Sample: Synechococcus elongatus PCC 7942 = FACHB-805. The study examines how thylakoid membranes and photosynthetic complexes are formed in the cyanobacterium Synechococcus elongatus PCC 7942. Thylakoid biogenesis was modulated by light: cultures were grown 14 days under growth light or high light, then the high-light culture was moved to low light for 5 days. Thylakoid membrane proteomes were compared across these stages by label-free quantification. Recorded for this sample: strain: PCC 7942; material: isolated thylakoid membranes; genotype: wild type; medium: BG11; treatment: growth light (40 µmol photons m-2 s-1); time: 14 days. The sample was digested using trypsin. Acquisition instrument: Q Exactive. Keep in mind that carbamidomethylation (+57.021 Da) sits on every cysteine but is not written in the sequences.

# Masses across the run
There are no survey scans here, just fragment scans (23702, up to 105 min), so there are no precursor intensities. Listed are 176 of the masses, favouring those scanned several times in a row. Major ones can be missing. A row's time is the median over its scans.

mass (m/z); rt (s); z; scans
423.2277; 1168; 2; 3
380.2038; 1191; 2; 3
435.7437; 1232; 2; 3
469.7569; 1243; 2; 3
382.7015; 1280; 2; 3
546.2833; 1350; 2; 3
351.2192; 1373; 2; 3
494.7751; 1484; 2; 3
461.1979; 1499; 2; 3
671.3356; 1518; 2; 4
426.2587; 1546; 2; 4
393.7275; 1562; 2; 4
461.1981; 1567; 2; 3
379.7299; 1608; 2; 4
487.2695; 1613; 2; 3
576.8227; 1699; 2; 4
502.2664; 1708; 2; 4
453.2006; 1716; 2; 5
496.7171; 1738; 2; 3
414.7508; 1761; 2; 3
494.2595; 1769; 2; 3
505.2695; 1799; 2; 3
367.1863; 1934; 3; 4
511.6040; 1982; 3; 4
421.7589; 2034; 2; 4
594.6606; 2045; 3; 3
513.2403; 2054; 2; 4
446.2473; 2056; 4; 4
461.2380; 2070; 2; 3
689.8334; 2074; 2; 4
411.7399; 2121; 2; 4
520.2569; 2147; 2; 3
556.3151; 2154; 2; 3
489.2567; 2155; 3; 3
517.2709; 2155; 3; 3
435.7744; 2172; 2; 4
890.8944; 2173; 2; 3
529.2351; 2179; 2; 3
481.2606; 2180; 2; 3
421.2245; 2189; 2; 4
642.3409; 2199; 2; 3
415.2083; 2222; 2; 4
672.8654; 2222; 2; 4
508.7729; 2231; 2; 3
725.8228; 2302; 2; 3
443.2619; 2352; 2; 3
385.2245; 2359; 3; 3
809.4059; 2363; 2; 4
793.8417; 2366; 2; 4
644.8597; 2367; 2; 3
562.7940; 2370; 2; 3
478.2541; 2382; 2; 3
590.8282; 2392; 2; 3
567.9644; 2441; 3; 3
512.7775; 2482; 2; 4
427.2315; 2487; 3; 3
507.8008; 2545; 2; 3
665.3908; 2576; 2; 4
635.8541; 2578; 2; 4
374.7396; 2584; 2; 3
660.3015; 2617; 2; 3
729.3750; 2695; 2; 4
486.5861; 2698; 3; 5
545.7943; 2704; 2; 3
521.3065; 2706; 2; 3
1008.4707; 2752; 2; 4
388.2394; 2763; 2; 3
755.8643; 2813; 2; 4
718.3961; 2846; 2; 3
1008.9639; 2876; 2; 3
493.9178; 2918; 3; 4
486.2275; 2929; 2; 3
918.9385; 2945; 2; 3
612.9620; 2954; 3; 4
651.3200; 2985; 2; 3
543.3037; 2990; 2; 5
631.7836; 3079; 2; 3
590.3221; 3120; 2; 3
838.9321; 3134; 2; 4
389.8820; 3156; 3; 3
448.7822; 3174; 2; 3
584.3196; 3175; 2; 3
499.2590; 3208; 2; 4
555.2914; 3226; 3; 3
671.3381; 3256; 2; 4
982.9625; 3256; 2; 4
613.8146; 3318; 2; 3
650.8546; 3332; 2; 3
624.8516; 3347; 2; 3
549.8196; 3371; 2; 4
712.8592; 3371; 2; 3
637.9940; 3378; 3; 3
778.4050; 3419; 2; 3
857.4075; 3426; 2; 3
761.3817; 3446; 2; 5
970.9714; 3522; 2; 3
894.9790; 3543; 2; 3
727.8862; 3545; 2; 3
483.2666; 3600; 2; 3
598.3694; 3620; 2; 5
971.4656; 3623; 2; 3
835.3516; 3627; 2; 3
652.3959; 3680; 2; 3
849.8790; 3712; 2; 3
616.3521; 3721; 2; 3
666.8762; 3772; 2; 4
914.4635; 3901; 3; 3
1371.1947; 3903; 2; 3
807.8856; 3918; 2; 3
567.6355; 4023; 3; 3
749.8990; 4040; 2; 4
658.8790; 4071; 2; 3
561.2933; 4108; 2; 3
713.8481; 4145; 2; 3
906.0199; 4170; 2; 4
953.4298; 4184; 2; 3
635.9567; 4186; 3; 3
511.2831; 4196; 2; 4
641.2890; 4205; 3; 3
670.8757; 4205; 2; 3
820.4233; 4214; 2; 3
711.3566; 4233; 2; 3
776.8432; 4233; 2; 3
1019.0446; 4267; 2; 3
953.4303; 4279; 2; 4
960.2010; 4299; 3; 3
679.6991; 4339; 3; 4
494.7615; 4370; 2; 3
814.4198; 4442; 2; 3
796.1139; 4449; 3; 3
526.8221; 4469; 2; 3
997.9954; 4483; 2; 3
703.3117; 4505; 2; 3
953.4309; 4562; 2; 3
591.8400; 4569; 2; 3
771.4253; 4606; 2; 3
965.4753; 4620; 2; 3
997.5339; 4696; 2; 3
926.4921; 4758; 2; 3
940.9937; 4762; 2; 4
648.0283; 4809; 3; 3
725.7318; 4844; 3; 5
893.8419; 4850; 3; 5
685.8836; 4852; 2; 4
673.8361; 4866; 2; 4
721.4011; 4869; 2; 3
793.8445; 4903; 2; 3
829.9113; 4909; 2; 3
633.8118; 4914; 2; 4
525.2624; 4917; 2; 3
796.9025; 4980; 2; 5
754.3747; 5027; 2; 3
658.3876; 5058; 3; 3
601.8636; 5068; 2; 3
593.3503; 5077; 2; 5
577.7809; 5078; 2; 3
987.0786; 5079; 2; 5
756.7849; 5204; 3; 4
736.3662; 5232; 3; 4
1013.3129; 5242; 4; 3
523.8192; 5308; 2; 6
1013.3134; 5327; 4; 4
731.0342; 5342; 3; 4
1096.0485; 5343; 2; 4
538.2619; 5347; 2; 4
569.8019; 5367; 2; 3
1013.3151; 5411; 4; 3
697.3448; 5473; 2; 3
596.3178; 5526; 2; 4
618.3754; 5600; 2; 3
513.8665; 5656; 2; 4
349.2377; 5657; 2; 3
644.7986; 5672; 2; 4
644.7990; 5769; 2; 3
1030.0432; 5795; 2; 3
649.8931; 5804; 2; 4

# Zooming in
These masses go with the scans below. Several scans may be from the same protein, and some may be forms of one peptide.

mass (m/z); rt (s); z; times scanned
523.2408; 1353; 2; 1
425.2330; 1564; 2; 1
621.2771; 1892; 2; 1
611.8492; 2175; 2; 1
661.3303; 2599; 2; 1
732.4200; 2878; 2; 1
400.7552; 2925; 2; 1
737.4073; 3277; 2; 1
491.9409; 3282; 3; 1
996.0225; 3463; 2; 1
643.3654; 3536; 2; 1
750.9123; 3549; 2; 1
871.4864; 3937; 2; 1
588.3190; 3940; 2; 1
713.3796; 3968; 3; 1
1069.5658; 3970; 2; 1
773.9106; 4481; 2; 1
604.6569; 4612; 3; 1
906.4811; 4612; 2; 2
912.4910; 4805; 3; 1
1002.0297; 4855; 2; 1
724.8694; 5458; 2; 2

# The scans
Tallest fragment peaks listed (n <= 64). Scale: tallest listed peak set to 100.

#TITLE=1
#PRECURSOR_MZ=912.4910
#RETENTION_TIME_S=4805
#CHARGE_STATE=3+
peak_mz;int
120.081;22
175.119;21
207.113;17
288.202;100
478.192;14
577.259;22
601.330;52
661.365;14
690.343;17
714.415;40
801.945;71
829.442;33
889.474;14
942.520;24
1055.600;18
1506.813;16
Fragment annotation:
  120.081 F immonium
  175.119 y1
  207.113 a2
  288.202 y2
  478.192 b4
  577.259 b5
  601.330 y5
  690.343 b6
  714.415 y6
  801.945 y15 2+
  829.442 y7
  942.520 y8
  1055.600 y9
Suggested sequence: SFENVLVGISSPPGPQALIDIPTDIR (confidence 90%)
From: DUF1400 domain-containing protein (Synpcc7942_0391, Q31R96)

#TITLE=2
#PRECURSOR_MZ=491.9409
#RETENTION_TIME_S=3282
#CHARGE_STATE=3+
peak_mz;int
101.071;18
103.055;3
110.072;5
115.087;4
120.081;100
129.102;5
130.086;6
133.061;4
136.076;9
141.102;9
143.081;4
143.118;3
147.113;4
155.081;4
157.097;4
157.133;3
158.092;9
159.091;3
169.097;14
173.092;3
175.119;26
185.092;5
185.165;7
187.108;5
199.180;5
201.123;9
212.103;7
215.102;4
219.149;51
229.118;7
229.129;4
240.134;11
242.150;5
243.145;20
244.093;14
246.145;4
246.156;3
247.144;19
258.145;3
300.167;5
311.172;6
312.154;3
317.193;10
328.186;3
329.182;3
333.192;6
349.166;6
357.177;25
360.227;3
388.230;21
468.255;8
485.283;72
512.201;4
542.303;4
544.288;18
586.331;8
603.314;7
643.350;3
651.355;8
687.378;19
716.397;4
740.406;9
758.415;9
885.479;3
Fragment annotation:
  101.071 Q immonium
  115.087 int(AA-CO)
  120.081 F immonium
  141.102 int(PA-CO)
  143.081 int(AA)
  155.081 int(AT-H2O)
  158.092 y1-NH3
  169.097 int(PA)
  173.092 int(AT)
  175.119 y1
  201.123 int(LD-CO)
  219.149 a2
  229.118 int(LD)
  240.134 int(PAA)
  242.150 int(QL)
  243.145 y5 2+
  244.093 int(DQ)
  246.156 y2
  247.144 b2
  300.167 y3-NH3
  311.172 int(PAAA)
  317.193 y3
  328.186 int(VLD)
  357.177 int(LDQ)
  360.227 b3
  388.230 y4
  468.255 y5-NH3
  485.283 y5
  586.331 y6
  603.314 b5
  687.378 y7
  716.397 b6
  740.406 y8-H2O
  758.415 y8
Suggested sequence: FVLDQLATTPAAAR (confidence 99%)
From: DUF1400 domain-containing protein (Synpcc7942_0391, Q31R96)

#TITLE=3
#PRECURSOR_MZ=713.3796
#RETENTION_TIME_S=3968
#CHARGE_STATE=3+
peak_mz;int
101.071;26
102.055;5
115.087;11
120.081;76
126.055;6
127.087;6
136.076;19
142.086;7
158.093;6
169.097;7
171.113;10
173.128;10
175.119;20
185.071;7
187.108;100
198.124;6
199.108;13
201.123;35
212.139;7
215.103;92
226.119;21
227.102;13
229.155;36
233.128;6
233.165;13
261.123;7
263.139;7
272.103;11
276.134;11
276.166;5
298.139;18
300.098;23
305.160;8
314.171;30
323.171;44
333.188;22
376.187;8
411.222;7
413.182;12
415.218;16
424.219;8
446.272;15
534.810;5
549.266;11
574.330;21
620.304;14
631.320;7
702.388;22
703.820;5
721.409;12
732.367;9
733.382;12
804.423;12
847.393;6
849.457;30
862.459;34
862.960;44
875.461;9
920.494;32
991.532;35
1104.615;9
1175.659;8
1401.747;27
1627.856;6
Fragment annotation:
  101.071 Q immonium
  102.055 E immonium
  120.081 F immonium
  158.093 y1-NH3
  171.113 int(LG)
  173.128 int(VT-CO)
  175.119 y1
  187.108 a2
  198.124 int(PQ-CO)
  199.108 int(TP)
  201.123 int(VT)
  215.103 b2
  226.119 int(PQ)
  227.102 int(PE)
  276.134 int(FQ)
  276.166 y2
  298.139 int(PEA)
  314.171 b3
  323.171 int(PPQ)
  333.188 y3
  411.222 int(PEAI)
  415.218 b4
  424.219 int(TPPQ)
  446.272 y4
  549.266 int(PPQPE)
  574.330 y5
  620.304 int(PPQPEA)
  702.388 y6
  849.457 y7
  862.459 y16 2+
  862.960 y16 2+ isotope
  920.494 y8
  991.532 y9
  1104.615 y10
  1175.659 y11
  1401.747 y13
Suggested sequence: DVVTPPQPEAIAAFQQLGTR (confidence 99%)
From: DUF1400 domain-containing protein (Synpcc7942_0391, Q31R96)

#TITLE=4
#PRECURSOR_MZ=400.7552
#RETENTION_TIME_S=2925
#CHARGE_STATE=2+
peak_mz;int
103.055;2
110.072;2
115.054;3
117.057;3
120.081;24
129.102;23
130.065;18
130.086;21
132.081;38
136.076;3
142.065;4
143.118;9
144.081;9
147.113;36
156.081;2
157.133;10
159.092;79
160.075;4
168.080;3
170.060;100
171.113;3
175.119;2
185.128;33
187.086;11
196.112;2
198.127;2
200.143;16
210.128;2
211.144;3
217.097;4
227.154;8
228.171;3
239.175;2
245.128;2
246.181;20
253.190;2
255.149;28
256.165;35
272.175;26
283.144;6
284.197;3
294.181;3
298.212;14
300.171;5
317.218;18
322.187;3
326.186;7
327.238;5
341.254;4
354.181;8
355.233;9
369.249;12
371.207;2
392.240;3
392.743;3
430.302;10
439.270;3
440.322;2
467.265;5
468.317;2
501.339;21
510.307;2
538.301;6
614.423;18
Fragment annotation:
  129.102 y1-H2O
  130.086 y1-NH3
  147.113 y1
  159.092 W immonium
  228.171 y2-H2O
  246.181 y2
  256.165 int(ALA)
  272.175 a2
  284.197 int(LAV)
  298.212 int(LAL)
  300.171 b2
  317.218 y3
  355.233 int(ALAV)
  369.249 int(LALA)
  371.207 b3
  392.240 parent-NH3 2+
  430.302 y4
  501.339 y5
  614.423 y6
Suggested sequence: WLALAVK (confidence 99%)
From: DUF1400 domain-containing protein (Synpcc7942_0391, Q31R96)

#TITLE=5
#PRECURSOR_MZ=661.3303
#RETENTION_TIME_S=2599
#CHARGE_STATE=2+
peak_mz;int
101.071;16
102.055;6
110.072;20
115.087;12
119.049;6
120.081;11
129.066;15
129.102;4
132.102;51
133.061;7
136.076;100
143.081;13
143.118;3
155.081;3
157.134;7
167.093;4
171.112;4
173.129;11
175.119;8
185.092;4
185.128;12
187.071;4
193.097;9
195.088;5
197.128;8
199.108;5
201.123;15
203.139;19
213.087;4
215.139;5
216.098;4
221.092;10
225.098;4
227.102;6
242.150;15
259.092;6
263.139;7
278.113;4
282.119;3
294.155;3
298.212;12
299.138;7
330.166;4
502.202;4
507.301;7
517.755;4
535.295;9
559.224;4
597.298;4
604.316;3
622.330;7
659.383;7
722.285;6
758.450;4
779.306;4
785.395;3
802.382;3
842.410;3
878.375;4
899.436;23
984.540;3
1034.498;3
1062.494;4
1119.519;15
Fragment annotation:
  101.071 int(GA-CO)
  110.072 H immonium
  115.087 a2
  129.066 int(GA)
  132.102 y1
  136.076 Y immonium
  143.081 b2
  143.118 int(AV-CO)
  167.093 int(GH-CO)
  171.112 int(AV)
  185.128 y2-H2O
  193.097 int(YG-CO)
  195.088 int(GH)
  203.139 y2
  221.092 int(YG)
  225.098 int(HS)
  242.150 b3
  278.113 int(YGG)
  282.119 int(GHS)
  294.155 int(VGH)
  507.301 a6
  535.295 b6
  604.316 b7-H2O
  622.330 b7
  785.395 b8
  842.410 b9
  899.436 b10
  1034.498 a11
  1062.494 b11
  1119.519 b12
Suggested sequence: AAVVGHSYGGYGAL (confidence 99%)
From: DUF1400 domain-containing protein (Synpcc7942_0391, Q31R96)

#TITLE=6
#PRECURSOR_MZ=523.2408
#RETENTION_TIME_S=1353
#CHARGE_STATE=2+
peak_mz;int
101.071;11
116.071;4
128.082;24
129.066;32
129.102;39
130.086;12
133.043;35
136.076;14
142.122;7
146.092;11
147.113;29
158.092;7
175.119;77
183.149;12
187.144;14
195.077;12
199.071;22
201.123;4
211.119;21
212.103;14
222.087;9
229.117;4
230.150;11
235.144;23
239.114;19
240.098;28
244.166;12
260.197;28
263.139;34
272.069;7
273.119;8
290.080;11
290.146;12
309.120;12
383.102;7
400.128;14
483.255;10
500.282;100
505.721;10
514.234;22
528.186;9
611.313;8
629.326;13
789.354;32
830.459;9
Fragment annotation:
  101.071 a1
  133.043 C(cam) immonium
  158.092 y1-NH3
  175.119 y1
  201.123 int(LD-CO)
  229.117 int(LD)
  239.114 b2-H2O
  240.098 b2-NH3
  272.069 int(CE-H2O)
  273.119 y2-NH3
  290.080 int(CE)
  290.146 y2
  400.128 b3-NH3
  483.255 y4-NH3
  500.282 y4
  514.234 parent-H2O 2+
  528.186 b4-H2O
  611.313 y5-H2O
  629.326 y5
  789.354 y6
Suggested sequence: QQCEPLDR (confidence 99%)
From: DUF1400 domain-containing protein (Synpcc7942_0391, Q31R96)

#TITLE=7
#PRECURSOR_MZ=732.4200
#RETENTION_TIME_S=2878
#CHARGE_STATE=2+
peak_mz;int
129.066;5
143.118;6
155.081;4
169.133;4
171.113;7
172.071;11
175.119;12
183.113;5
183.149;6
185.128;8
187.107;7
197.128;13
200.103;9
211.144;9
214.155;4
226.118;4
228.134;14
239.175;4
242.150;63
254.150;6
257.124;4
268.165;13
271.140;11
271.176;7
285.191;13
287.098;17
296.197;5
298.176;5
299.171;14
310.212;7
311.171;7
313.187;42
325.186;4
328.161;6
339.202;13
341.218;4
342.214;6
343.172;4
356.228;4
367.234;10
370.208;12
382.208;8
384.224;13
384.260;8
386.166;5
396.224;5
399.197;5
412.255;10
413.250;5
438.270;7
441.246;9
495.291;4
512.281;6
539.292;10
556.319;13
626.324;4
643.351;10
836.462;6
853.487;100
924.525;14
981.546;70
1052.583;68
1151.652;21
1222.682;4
Fragment annotation:
  129.066 b2
  143.118 int(AV-CO)
  169.133 int(PV-CO)
  171.113 int(AV)
  175.119 y1
  183.149 int(PL-CO)
  185.128 int(AL)
  197.128 int(PV)
  200.103 int(AGA)
  211.144 int(PL)
  214.155 a3
  226.118 int(GAP)
  228.134 int(VAG)
  242.150 b3
  285.191 a4
  298.176 int(PLS)
  299.171 int(AVAG)
  311.171 int(PVN)
  313.187 b4
  339.202 int(GAPL)
  343.172 y3-NH3
  382.208 int(PVNA)
  384.260 a5
  412.255 b5
  539.292 y5-NH3
  556.319 y5
  626.324 y6-NH3
  643.351 y6
  836.462 y8-NH3
  853.487 y8
  924.525 y9
  981.546 y10
  1052.583 y11
  1151.652 y12
  1222.682 y13
Suggested sequence: GALAVAGAPLSPVNAR (confidence 99%)
From: DUF1400 domain-containing protein (Synpcc7942_0391, Q31R96)

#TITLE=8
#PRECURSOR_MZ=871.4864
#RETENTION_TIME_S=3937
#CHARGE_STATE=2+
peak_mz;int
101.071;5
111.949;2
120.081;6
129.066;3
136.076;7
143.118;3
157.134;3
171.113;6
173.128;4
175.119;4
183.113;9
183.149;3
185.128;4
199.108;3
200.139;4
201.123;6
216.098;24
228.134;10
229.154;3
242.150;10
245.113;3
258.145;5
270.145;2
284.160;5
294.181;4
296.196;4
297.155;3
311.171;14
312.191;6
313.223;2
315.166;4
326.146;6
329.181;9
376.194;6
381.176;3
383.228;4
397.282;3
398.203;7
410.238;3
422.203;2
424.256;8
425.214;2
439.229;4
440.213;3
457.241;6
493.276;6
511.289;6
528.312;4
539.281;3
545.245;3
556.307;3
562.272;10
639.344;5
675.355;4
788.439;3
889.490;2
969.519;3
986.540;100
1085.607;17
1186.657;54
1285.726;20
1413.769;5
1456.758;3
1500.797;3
Fragment annotation:
  101.071 a2
  129.066 b2
  143.118 int(GL-CO)
  171.113 int(GL)
  173.128 int(LS-CO)
  175.119 y1
  183.113 int(LS-H2O)
  199.108 int(PT)
  200.139 int(QV-CO)
  201.123 int(LS)
  216.098 int(SQ)
  228.134 int(QV)
  242.150 b3
  258.145 int(GLS)
  294.181 int(PTL-H2O)
  297.155 int(SQV-H2O)
  311.171 b4-H2O
  312.191 int(PTL)
  315.166 int(SQV)
  329.181 b4
  376.194 y4
  439.229 b5-H2O
  440.213 b5-NH3
  457.241 b5
  528.312 a6
  539.281 b6-NH3
  545.245 y5-NH3
  556.307 b6
  562.272 y5
  639.344 b7-H2O
  675.355 y6
  788.439 y7
  889.490 y8
  969.519 y9-NH3
  986.540 y9
  1085.607 y10
  1186.657 y11
  1285.726 y12
Suggested sequence: AGLSQVTVPTLIWGGSR (confidence 99%)
From: DUF1400 domain-containing protein (Synpcc7942_0391, Q31R96)

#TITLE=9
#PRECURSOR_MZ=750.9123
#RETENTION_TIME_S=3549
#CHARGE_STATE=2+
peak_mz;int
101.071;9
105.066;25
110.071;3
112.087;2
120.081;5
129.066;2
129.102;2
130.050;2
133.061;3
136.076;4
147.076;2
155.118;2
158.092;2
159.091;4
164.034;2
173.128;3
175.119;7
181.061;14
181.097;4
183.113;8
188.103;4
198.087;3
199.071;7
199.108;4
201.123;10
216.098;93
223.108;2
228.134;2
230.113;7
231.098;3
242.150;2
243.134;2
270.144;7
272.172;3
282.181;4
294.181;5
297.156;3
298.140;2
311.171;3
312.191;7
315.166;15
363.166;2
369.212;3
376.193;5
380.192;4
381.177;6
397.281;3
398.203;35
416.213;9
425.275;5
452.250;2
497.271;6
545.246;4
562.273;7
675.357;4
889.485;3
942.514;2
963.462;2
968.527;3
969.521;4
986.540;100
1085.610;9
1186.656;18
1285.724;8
Against scan 8, the neutral mass is about 241.15 Da lighter. Recurring here: that scan's y4, y5, y6, y8, y9, y10, y11 and y12. Moved by the same mass: that scan's b5 to 216.098 (b2 here), b6 to 315.166 (b3 here).
Fragment annotation:
  101.071 Q immonium
  112.087 R-NH3 immonium
  158.092 y1-NH3
  159.091 W immonium
  173.128 int(VT-CO)
  175.119 y1
  181.097 int(PT-H2O)
  183.113 int(VT-H2O)
  188.103 a2
  198.087 b2-H2O
  199.071 b2-NH3
  199.108 int(PT)
  201.123 int(VT)
  216.098 b2
  228.134 int(QV)
  294.181 int(PTL-H2O)
  297.156 b3-H2O
  298.140 b3-NH3
  312.191 int(PTL)
  315.166 b3
  376.193 y4
  398.203 b4-H2O
  416.213 b4
  425.275 int(PTLI)
  497.271 b5-H2O
  545.246 y5-NH3
  562.273 y5
  675.357 y6
  889.485 y8
  968.527 y9-H2O
  969.521 y9-NH3
  986.540 y9
  1085.610 y10
  1186.656 y11
  1285.724 y12
Suggested sequence: SQVTVPTLIWGGSR (confidence 99%)
From: DUF1400 domain-containing protein (Synpcc7942_0391, Q31R96)

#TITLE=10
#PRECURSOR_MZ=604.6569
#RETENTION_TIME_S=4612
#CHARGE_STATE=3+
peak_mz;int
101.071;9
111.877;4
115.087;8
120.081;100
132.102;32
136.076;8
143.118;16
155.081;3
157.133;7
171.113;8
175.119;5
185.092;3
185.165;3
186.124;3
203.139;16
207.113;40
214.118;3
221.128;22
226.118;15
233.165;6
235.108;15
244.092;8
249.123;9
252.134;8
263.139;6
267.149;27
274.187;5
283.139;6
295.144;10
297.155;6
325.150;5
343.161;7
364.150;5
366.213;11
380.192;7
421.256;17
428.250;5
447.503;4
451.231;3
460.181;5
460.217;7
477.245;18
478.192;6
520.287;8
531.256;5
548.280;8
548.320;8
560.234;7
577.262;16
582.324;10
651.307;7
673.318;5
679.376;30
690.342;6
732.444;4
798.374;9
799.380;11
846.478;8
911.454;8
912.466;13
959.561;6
Compared with scan 1, the neutral mass is about 923.50 Da lighter. Recurring here: that scan's b4, b5 and b6. Shifted by that mass: that scan's y9 to 132.102 (y1 here).
Fragment annotation:
  101.071 Q immonium
  120.081 F immonium
  132.102 y1
  143.118 int(GI-CO)
  155.081 int(PG)
  171.113 int(GI)
  185.092 int(SP)
  186.124 int(NV-CO)
  203.139 y2
  207.113 a2
  214.118 int(NV)
  226.118 int(PQ)
  235.108 b2
  244.092 int(EN)
  252.134 int(PPG)
  283.139 int(GPQ)
  297.155 int(PQA)
  325.150 int(ENV-H2O)
  343.161 int(ENV)
  364.150 b3
  380.192 int(PGPQ)
  428.250 y4
  451.231 int(PGPQA)
  460.181 b4-H2O
  477.245 int(PPGPQ)
  478.192 b4
  548.280 int(PPGPQA)
  560.234 b5-NH3
  577.262 b5
  582.324 y6
  673.318 b6-NH3
  679.376 y7
  690.342 b6
Suggested sequence: SFENVLVGISSPPGPQAL (confidence 99%)
From: DUF1400 domain-containing protein (Synpcc7942_0391, Q31R96)

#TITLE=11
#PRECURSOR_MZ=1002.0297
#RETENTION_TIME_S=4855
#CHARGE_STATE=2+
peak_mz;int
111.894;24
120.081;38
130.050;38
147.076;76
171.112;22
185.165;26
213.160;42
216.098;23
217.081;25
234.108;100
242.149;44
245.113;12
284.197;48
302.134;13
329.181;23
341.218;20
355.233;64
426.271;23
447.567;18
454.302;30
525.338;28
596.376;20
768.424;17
Fragment annotation:
  120.081 F immonium
  130.050 y1-NH3
  147.076 y1
  171.112 int(VA)
  185.165 a2
  213.160 b2
  216.098 y2-H2O
  217.081 y2-NH3
  234.108 y2
  242.149 int(VAA)
  284.197 b3
  302.134 int(SDV)
  329.181 y3-H2O
  341.218 int(VAAV)
  355.233 b4
  454.302 b5
  525.338 b6
  596.376 b7
  768.424 b9
Suggested sequence: IVAAVAADGLASDVFGAAGLSQ (confidence 90%)
From: DUF1400 domain-containing protein (Synpcc7942_0391, Q31R96)

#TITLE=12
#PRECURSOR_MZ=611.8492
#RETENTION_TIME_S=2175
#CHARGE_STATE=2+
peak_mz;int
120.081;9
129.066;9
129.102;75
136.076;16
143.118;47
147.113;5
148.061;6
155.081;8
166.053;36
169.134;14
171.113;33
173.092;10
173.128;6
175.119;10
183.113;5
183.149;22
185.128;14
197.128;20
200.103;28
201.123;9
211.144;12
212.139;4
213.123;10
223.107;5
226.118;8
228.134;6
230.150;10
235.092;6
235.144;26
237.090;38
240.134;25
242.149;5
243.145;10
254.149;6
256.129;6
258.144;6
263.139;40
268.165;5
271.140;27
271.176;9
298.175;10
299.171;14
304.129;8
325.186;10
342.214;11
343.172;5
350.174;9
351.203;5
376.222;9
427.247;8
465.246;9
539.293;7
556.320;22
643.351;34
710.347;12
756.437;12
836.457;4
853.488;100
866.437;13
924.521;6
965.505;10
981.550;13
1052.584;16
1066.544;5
Relative to scan 7, the neutral mass is about 241.14 Da lighter. The peaks in common include that scan's y1, y5, y6, y8, y9, y10 and y11. Moved by the same mass: scan 7's b5 to 171.113 (b2 here).
Fragment annotation:
  143.118 a2
  171.113 b2
  175.119 y1
  200.103 int(AGA)
  226.118 int(GAP)
  228.134 int(VAG)
  242.149 b3
  271.176 a4
  298.175 int(PLS)
  299.171 b4
  343.172 y3-NH3
  427.247 y8 2+
  539.293 y5-NH3
  556.320 y5
  643.351 y6
  756.437 y7
  836.457 y8-NH3
  853.488 y8
  924.521 y9
  981.550 y10
  1052.584 y11
Suggested sequence: AVAGAPLSPVNAR (confidence 99%)
From: DUF1400 domain-containing protein (Synpcc7942_0391, Q31R96)

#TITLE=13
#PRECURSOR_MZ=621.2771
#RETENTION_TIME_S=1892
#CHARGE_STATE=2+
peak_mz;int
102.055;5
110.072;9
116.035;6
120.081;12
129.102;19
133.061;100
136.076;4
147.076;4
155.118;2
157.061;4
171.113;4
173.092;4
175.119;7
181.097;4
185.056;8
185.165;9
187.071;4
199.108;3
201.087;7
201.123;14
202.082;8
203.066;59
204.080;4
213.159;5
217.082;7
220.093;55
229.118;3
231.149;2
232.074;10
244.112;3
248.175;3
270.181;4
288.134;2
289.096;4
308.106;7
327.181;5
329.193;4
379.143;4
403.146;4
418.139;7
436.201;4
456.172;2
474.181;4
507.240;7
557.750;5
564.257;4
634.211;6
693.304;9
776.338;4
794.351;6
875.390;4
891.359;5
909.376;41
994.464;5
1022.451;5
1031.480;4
Fragment annotation: no assignments
Suggested sequence: no confident match

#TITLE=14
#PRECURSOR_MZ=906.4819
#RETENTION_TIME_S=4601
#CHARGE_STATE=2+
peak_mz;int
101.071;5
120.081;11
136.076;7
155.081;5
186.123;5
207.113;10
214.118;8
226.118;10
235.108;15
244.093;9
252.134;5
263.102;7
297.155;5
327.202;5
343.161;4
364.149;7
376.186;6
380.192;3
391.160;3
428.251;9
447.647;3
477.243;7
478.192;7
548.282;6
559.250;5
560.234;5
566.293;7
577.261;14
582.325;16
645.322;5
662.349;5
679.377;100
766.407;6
The same neutral mass as scan 10, at another charge and at about the same time. Recurring here: scan 10's b2, b3, b4, b5, y4, y6 and y7.
Fragment annotation:
  101.071 Q immonium
  120.081 F immonium
  155.081 int(PG)
  186.123 int(NV-CO)
  207.113 a2
  214.118 int(NV)
  226.118 int(PQ)
  235.108 b2
  244.093 int(EN)
  252.134 int(PPG)
  297.155 int(PQA)
  327.202 int(NVL)
  343.161 int(ENV)
  364.149 b3
  380.192 int(PGPQ)
  391.160 int(FEN)
  428.251 y4
  477.243 int(PPGPQ)
  478.192 b4
  548.282 int(PPGPQA)
  559.250 b5-H2O
  560.234 b5-NH3
  577.261 b5
  582.325 y6
  662.349 y7-NH3
  679.377 y7
  766.407 y8
Suggested sequence: SFENVLVGISSPPGPQAL (confidence 90%)
From: DUF1400 domain-containing protein (Synpcc7942_0391, Q31R96)

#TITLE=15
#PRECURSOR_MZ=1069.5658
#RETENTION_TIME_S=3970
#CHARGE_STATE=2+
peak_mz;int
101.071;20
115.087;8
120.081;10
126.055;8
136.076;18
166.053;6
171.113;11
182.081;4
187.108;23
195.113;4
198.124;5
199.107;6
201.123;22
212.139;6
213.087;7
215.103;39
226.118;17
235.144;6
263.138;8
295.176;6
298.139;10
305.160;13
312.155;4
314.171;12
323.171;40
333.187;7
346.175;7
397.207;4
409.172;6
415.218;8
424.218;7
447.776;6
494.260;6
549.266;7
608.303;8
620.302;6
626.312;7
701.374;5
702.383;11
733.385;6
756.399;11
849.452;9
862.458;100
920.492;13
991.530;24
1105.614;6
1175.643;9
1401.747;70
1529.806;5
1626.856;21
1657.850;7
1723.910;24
Same neutral mass as scan 3, in a different charge state and at about the same time. The peaks in common include scan 3's y3, y6, y7, y8, y9, y11, y13 and y16 2+.
Fragment annotation:
  101.071 Q immonium
  120.081 F immonium
  171.113 int(LG)
  187.108 a2
  195.113 int(PP)
  198.124 int(PQ-CO)
  199.107 int(TP)
  201.123 int(VT)
  215.103 b2
  226.118 int(PQ)
  298.139 int(PEA)
  314.171 b3
  323.171 int(PPQ)
  333.187 y3
  397.207 b4-H2O
  415.218 b4
  424.218 int(TPPQ)
  494.260 b5-H2O
  549.266 int(PPQPE)
  620.302 int(PPQPEA)
  701.374 y13 2+
  702.383 y6
  756.399 y14-H2O 2+
  849.452 y7
  862.458 y16 2+
  920.492 y8
  991.530 y9
  1175.643 y11
  1401.747 y13
  1529.806 y14
  1626.856 y15
  1723.910 y16
Suggested sequence: DVVTPPQPEAIAAFQQLGTR (confidence 99%)
From: DUF1400 domain-containing protein (Synpcc7942_0391, Q31R96)

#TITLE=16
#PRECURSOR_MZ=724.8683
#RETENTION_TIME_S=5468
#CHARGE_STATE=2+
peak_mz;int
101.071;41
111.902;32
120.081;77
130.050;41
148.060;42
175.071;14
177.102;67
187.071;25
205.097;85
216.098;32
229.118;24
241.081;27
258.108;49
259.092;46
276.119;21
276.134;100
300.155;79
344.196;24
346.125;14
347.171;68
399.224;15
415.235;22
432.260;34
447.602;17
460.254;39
Fragment annotation: no assignments
Suggested sequence: unknown

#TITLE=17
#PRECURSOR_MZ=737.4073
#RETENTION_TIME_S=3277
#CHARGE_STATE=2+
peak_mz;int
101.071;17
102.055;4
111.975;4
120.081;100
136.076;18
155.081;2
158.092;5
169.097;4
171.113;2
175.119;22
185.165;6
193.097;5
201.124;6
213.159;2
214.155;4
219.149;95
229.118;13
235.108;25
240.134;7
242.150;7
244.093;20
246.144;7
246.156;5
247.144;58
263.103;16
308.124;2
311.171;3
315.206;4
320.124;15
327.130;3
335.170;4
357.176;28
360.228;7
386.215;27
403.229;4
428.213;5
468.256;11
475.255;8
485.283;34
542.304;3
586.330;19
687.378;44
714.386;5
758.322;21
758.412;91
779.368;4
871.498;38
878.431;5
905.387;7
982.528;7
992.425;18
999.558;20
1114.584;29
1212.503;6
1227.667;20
The same neutral mass as scan 2, at another charge and at about the same time. Shared peaks include scan 2's b2, b3, y1, y2, y5, y6, y7 and y8.
Fragment annotation:
  101.071 Q immonium
  120.081 F immonium
  158.092 y1-NH3
  169.097 int(PA)
  175.119 y1
  185.165 int(VL-CO)
  201.124 int(LD-CO)
  213.159 int(VL)
  214.155 int(QL-CO)
  219.149 a2
  229.118 int(LD)
  240.134 int(PAA)
  242.150 int(QL)
  244.093 int(DQ)
  246.156 y2
  247.144 b2
  311.171 int(PAAA)
  357.176 int(LDQ)
  360.228 b3
  428.213 int(DQLA)
  468.256 y5-NH3
  475.255 b4
  485.283 y5
  586.330 y6
  687.378 y7
  758.412 y8
  871.498 y9
  982.528 y10-NH3
  999.558 y10
  1114.584 y11
  1227.667 y12
Suggested sequence: FVLDQLATTPAAAR (confidence 99%)
From: DUF1400 domain-containing protein (Synpcc7942_0391, Q31R96)
Probable co-eluting peptide: DFGYSFPCDGPGR [z=2] - b2 263.103, b3 320.124, y4 386.215, y7 758.322, y8 905.387, y9 992.425, y11 1212.503

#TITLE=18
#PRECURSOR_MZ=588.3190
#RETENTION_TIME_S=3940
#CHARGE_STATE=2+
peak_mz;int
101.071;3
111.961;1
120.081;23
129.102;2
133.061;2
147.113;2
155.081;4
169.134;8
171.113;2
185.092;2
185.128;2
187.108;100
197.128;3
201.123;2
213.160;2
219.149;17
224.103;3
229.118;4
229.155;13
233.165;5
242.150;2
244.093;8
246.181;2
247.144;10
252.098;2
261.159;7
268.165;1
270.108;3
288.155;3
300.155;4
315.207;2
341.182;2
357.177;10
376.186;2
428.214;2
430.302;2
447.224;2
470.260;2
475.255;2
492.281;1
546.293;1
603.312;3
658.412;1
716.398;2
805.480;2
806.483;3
Relative to scan 17, this peptide measures about 298.18 Da lighter. Shared peaks include that scan's b2 and b4. Shifted by that mass: that scan's y5 to 187.108 (y2 here), y6 to 288.155 (y3 here).
Fragment annotation:
  101.071 Q immonium
  120.081 F immonium
  185.128 int(LA)
  187.108 y2
  201.123 int(LD-CO)
  213.160 int(VL)
  219.149 a2
  229.118 int(LD)
  242.150 int(QL)
  244.093 int(DQ)
  247.144 b2
  288.155 y3
  300.155 int(TTP)
  357.177 int(LDQ)
  428.214 int(DQLA)
  470.260 int(LDQL)
  475.255 b4
  603.312 b5
  716.398 b6
Suggested sequence: FVLDQLATTPA (confidence 99%)
From: DUF1400 domain-containing protein (Synpcc7942_0391, Q31R96)

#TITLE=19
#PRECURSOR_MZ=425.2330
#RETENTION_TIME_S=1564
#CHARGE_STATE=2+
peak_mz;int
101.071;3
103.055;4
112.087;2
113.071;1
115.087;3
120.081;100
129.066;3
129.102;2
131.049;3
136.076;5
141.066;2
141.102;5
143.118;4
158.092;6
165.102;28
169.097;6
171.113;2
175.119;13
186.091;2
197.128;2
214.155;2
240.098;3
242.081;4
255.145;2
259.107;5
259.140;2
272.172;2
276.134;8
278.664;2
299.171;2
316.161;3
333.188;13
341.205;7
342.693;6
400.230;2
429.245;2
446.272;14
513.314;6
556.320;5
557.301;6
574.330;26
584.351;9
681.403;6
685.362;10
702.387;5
Compared with scan 3, this peptide measures about 1288.67 Da lighter. Shared peaks include scan 3's y1, y3, y4, y5 and y6.
Fragment annotation:
  101.071 Q immonium
  112.087 R-NH3 immonium
  120.081 F immonium
  143.118 int(LG-CO)
  158.092 y1-NH3
  171.113 int(LG)
  175.119 y1
  259.107 b2-NH3
  259.140 y2-NH3
  276.134 b2
  278.664 y5-H2O 2+
  299.171 int(QLG)
  316.161 y3-NH3
  333.188 y3
  342.693 y6-H2O 2+
  429.245 y4-NH3
  446.272 y4
  556.320 y5-H2O
  557.301 y5-NH3
  574.330 y5
  685.362 y6-NH3
  702.387 y6
Suggested sequence: FQQLGTR (confidence 99%)
From: DUF1400 domain-containing protein (Synpcc7942_0391, Q31R96)

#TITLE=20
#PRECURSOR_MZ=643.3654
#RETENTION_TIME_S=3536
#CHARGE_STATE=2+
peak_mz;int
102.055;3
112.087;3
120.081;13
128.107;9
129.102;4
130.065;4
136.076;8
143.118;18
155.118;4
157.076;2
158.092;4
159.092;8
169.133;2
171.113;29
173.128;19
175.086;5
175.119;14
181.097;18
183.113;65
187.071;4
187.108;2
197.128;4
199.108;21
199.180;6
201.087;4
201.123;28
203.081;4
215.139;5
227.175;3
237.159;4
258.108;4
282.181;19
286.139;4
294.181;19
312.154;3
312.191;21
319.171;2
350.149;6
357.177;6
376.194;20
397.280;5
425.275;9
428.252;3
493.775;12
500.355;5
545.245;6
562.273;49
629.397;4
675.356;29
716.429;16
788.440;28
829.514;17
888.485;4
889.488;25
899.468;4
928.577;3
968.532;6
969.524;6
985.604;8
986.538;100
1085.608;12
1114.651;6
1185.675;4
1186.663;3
Compared with scan 9, this peptide measures about 215.09 Da lighter. Shared peaks include that scan's y1, y4, y5, y6, y8, y9, y10 and y11. Moved by the same mass: that scan's b4 to 201.123 (b2 here).
Fragment annotation:
  112.087 R-NH3 immonium
  158.092 y1-NH3
  159.092 W immonium
  169.133 int(VP-CO)
  171.113 int(PT-CO)
  173.128 a2
  175.119 y1
  181.097 int(PT-H2O)
  183.113 b2-H2O
  197.128 int(VP)
  199.108 int(PT)
  199.180 int(LI-CO)
  201.123 b2
  215.139 int(TL)
  227.175 int(LI)
  282.181 b3-H2O
  294.181 int(PTL-H2O)
  312.191 int(PTL)
  319.171 y3
  376.194 y4
  425.275 int(PTLI)
  493.775 y9 2+
  545.245 y5-NH3
  562.273 y5
  675.356 y6
  788.440 y7
  889.488 y8
  968.532 y9-H2O
  986.538 y9
  1085.608 y10
  1186.663 y11
Suggested sequence: VTVPTLIWGGSR (confidence 99%)
From: DUF1400 domain-containing protein (Synpcc7942_0391, Q31R96)

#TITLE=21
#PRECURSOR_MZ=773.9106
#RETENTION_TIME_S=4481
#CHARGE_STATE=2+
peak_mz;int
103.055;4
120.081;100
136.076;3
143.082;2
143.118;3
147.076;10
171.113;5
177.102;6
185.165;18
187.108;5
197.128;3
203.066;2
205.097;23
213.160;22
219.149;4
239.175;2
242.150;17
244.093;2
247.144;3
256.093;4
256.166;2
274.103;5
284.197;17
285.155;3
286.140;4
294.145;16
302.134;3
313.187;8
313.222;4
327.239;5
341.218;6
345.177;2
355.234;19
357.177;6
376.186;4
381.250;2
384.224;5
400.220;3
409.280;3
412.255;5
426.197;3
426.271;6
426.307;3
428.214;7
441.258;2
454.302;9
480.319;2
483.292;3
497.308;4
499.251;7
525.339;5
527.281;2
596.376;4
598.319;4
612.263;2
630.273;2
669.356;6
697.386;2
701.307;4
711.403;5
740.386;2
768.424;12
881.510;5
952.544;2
Compared with scan 11, this peptide measures about 456.24 Da lighter. Shared peaks include scan 11's b2, b3, b4, b5, b6, b7 and b9.
Fragment annotation:
  120.081 F immonium
  143.082 int(AA)
  143.118 int(VA-CO)
  147.076 y2
  171.113 int(VA)
  177.102 int(FG-CO)
  185.165 a2
  203.066 int(SD)
  205.097 int(FG)
  213.160 b2
  219.149 int(VF-CO)
  242.150 int(VAA)
  244.093 int(ADG)
  247.144 int(VF)
  256.093 int(ASD-H2O)
  274.103 int(ASD)
  284.197 b3
  286.140 int(DGL)
  294.145 y3
  302.134 int(SDV)
  313.187 int(AAVA)
  327.239 a4
  341.218 int(VAAV)
  355.234 b4
  357.177 int(VAAD)
  426.307 a5
  454.302 b5
  525.339 b6
  596.376 b7
  711.403 b8
  768.424 b9
  881.510 b10
  952.544 b11
Suggested sequence: IVAAVAADGLASDVFGA (confidence 99%)
From: DUF1400 domain-containing protein (Synpcc7942_0391, Q31R96)

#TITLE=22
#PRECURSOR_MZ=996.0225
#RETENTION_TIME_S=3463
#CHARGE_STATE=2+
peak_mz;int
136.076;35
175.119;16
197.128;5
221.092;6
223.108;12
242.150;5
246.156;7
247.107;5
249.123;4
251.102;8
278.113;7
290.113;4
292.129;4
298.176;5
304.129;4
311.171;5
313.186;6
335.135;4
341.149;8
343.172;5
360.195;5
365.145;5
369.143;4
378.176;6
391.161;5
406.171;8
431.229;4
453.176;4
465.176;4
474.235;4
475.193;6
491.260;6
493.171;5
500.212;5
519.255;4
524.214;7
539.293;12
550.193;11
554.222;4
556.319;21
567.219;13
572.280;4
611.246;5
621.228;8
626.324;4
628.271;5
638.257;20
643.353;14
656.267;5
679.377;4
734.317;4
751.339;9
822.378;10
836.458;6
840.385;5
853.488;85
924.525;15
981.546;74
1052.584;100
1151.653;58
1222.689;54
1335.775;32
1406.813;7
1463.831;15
Relative to scan 7, this peptide measures about 527.21 Da heavier. Recurring here: that scan's y5, y6, y8, y9, y10, y11, y12 and y13. Moved by the same mass: scan 7's b2 to 656.267 (b7 here), b4 to 840.385 (b9 here).
Fragment annotation:
  136.076 Y immonium
  175.119 y1
  197.128 int(PV)
  221.092 int(YG)
  223.108 a2
  242.150 int(GAL)
  246.156 y2
  251.102 b2
  278.113 int(YGG)
  290.113 b3-H2O
  292.129 int(YGA)
  298.176 int(PLS)
  311.171 int(PVN)
  313.186 int(GALA)
  335.135 int(GGYG)
  343.172 y3-NH3
  360.195 y3
  365.145 b4
  539.293 y5-NH3
  556.319 y5
  567.219 b6-H2O
  626.324 y6-NH3
  628.271 a7
  638.257 b7-H2O
  643.353 y6
  656.267 b7
  751.339 b8-H2O
  822.378 b9-H2O
  836.458 y8-NH3
  840.385 b9
  853.488 y8
  924.525 y9
  981.546 y10
  1052.584 y11
  1151.653 y12
  1222.689 y13
  1335.775 y14
  1406.813 y15
  1463.831 y16
Suggested sequence: SYGGYGALAVAGAPLSPVNAR (confidence 99%)
From: DUF1400 domain-containing protein (Synpcc7942_0391, Q31R96)

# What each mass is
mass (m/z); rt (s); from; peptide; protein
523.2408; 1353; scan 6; QQCEPLDR; DUF1400 domain-containing protein (Q31R96)
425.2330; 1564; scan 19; FQQLGTR; DUF1400 domain-containing protein (Q31R96)
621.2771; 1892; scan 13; unlabelled; -
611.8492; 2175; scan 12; AVAGAPLSPVNAR; DUF1400 domain-containing protein (Q31R96)
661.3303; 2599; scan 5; AAVVGHSYGGYGAL; DUF1400 domain-containing protein (Q31R96)
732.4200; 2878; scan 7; GALAVAGAPLSPVNAR; DUF1400 domain-containing protein (Q31R96)
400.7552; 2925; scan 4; WLALAVK; DUF1400 domain-containing protein (Q31R96)
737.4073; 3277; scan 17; FVLDQLATTPAAAR; DUF1400 domain-containing protein (Q31R96)
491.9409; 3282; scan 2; FVLDQLATTPAAAR; DUF1400 domain-containing protein (Q31R96)
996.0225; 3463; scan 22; SYGGYGALAVAGAPLSPVNAR; DUF1400 domain-containing protein (Q31R96)
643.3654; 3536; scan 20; VTVPTLIWGGSR; DUF1400 domain-containing protein (Q31R96)
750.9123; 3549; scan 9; SQVTVPTLIWGGSR; DUF1400 domain-containing protein (Q31R96)
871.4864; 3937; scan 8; AGLSQVTVPTLIWGGSR; DUF1400 domain-containing protein (Q31R96)
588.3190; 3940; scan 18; FVLDQLATTPA; DUF1400 domain-containing protein (Q31R96)
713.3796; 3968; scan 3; DVVTPPQPEAIAAFQQLGTR; DUF1400 domain-containing protein (Q31R96)
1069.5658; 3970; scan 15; DVVTPPQPEAIAAFQQLGTR; DUF1400 domain-containing protein (Q31R96)
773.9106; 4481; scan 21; IVAAVAADGLASDVFGA; DUF1400 domain-containing protein (Q31R96)
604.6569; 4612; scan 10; SFENVLVGISSPPGPQAL; DUF1400 domain-containing protein (Q31R96)
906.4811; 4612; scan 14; SFENVLVGISSPPGPQAL; DUF1400 domain-containing protein (Q31R96)
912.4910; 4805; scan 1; SFENVLVGISSPPGPQALIDIPTDIR; DUF1400 domain-containing protein (Q31R96)
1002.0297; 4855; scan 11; IVAAVAADGLASDVFGAAGLSQ; DUF1400 domain-containing protein (Q31R96)
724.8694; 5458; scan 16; unlabelled; -

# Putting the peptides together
- Scans 1, 2, 3, 4, 5, 6, 7, 8, 9, 10, 11, 12, 14, 15, 17, 18, 19, 20, 21 and 22: 17 peptides of DUF1400 domain-containing protein (Synpcc7942_0391, Q31R96). These scans cover residues 278-317, 323-357, 385-438 and 441-447 of its 526 residues.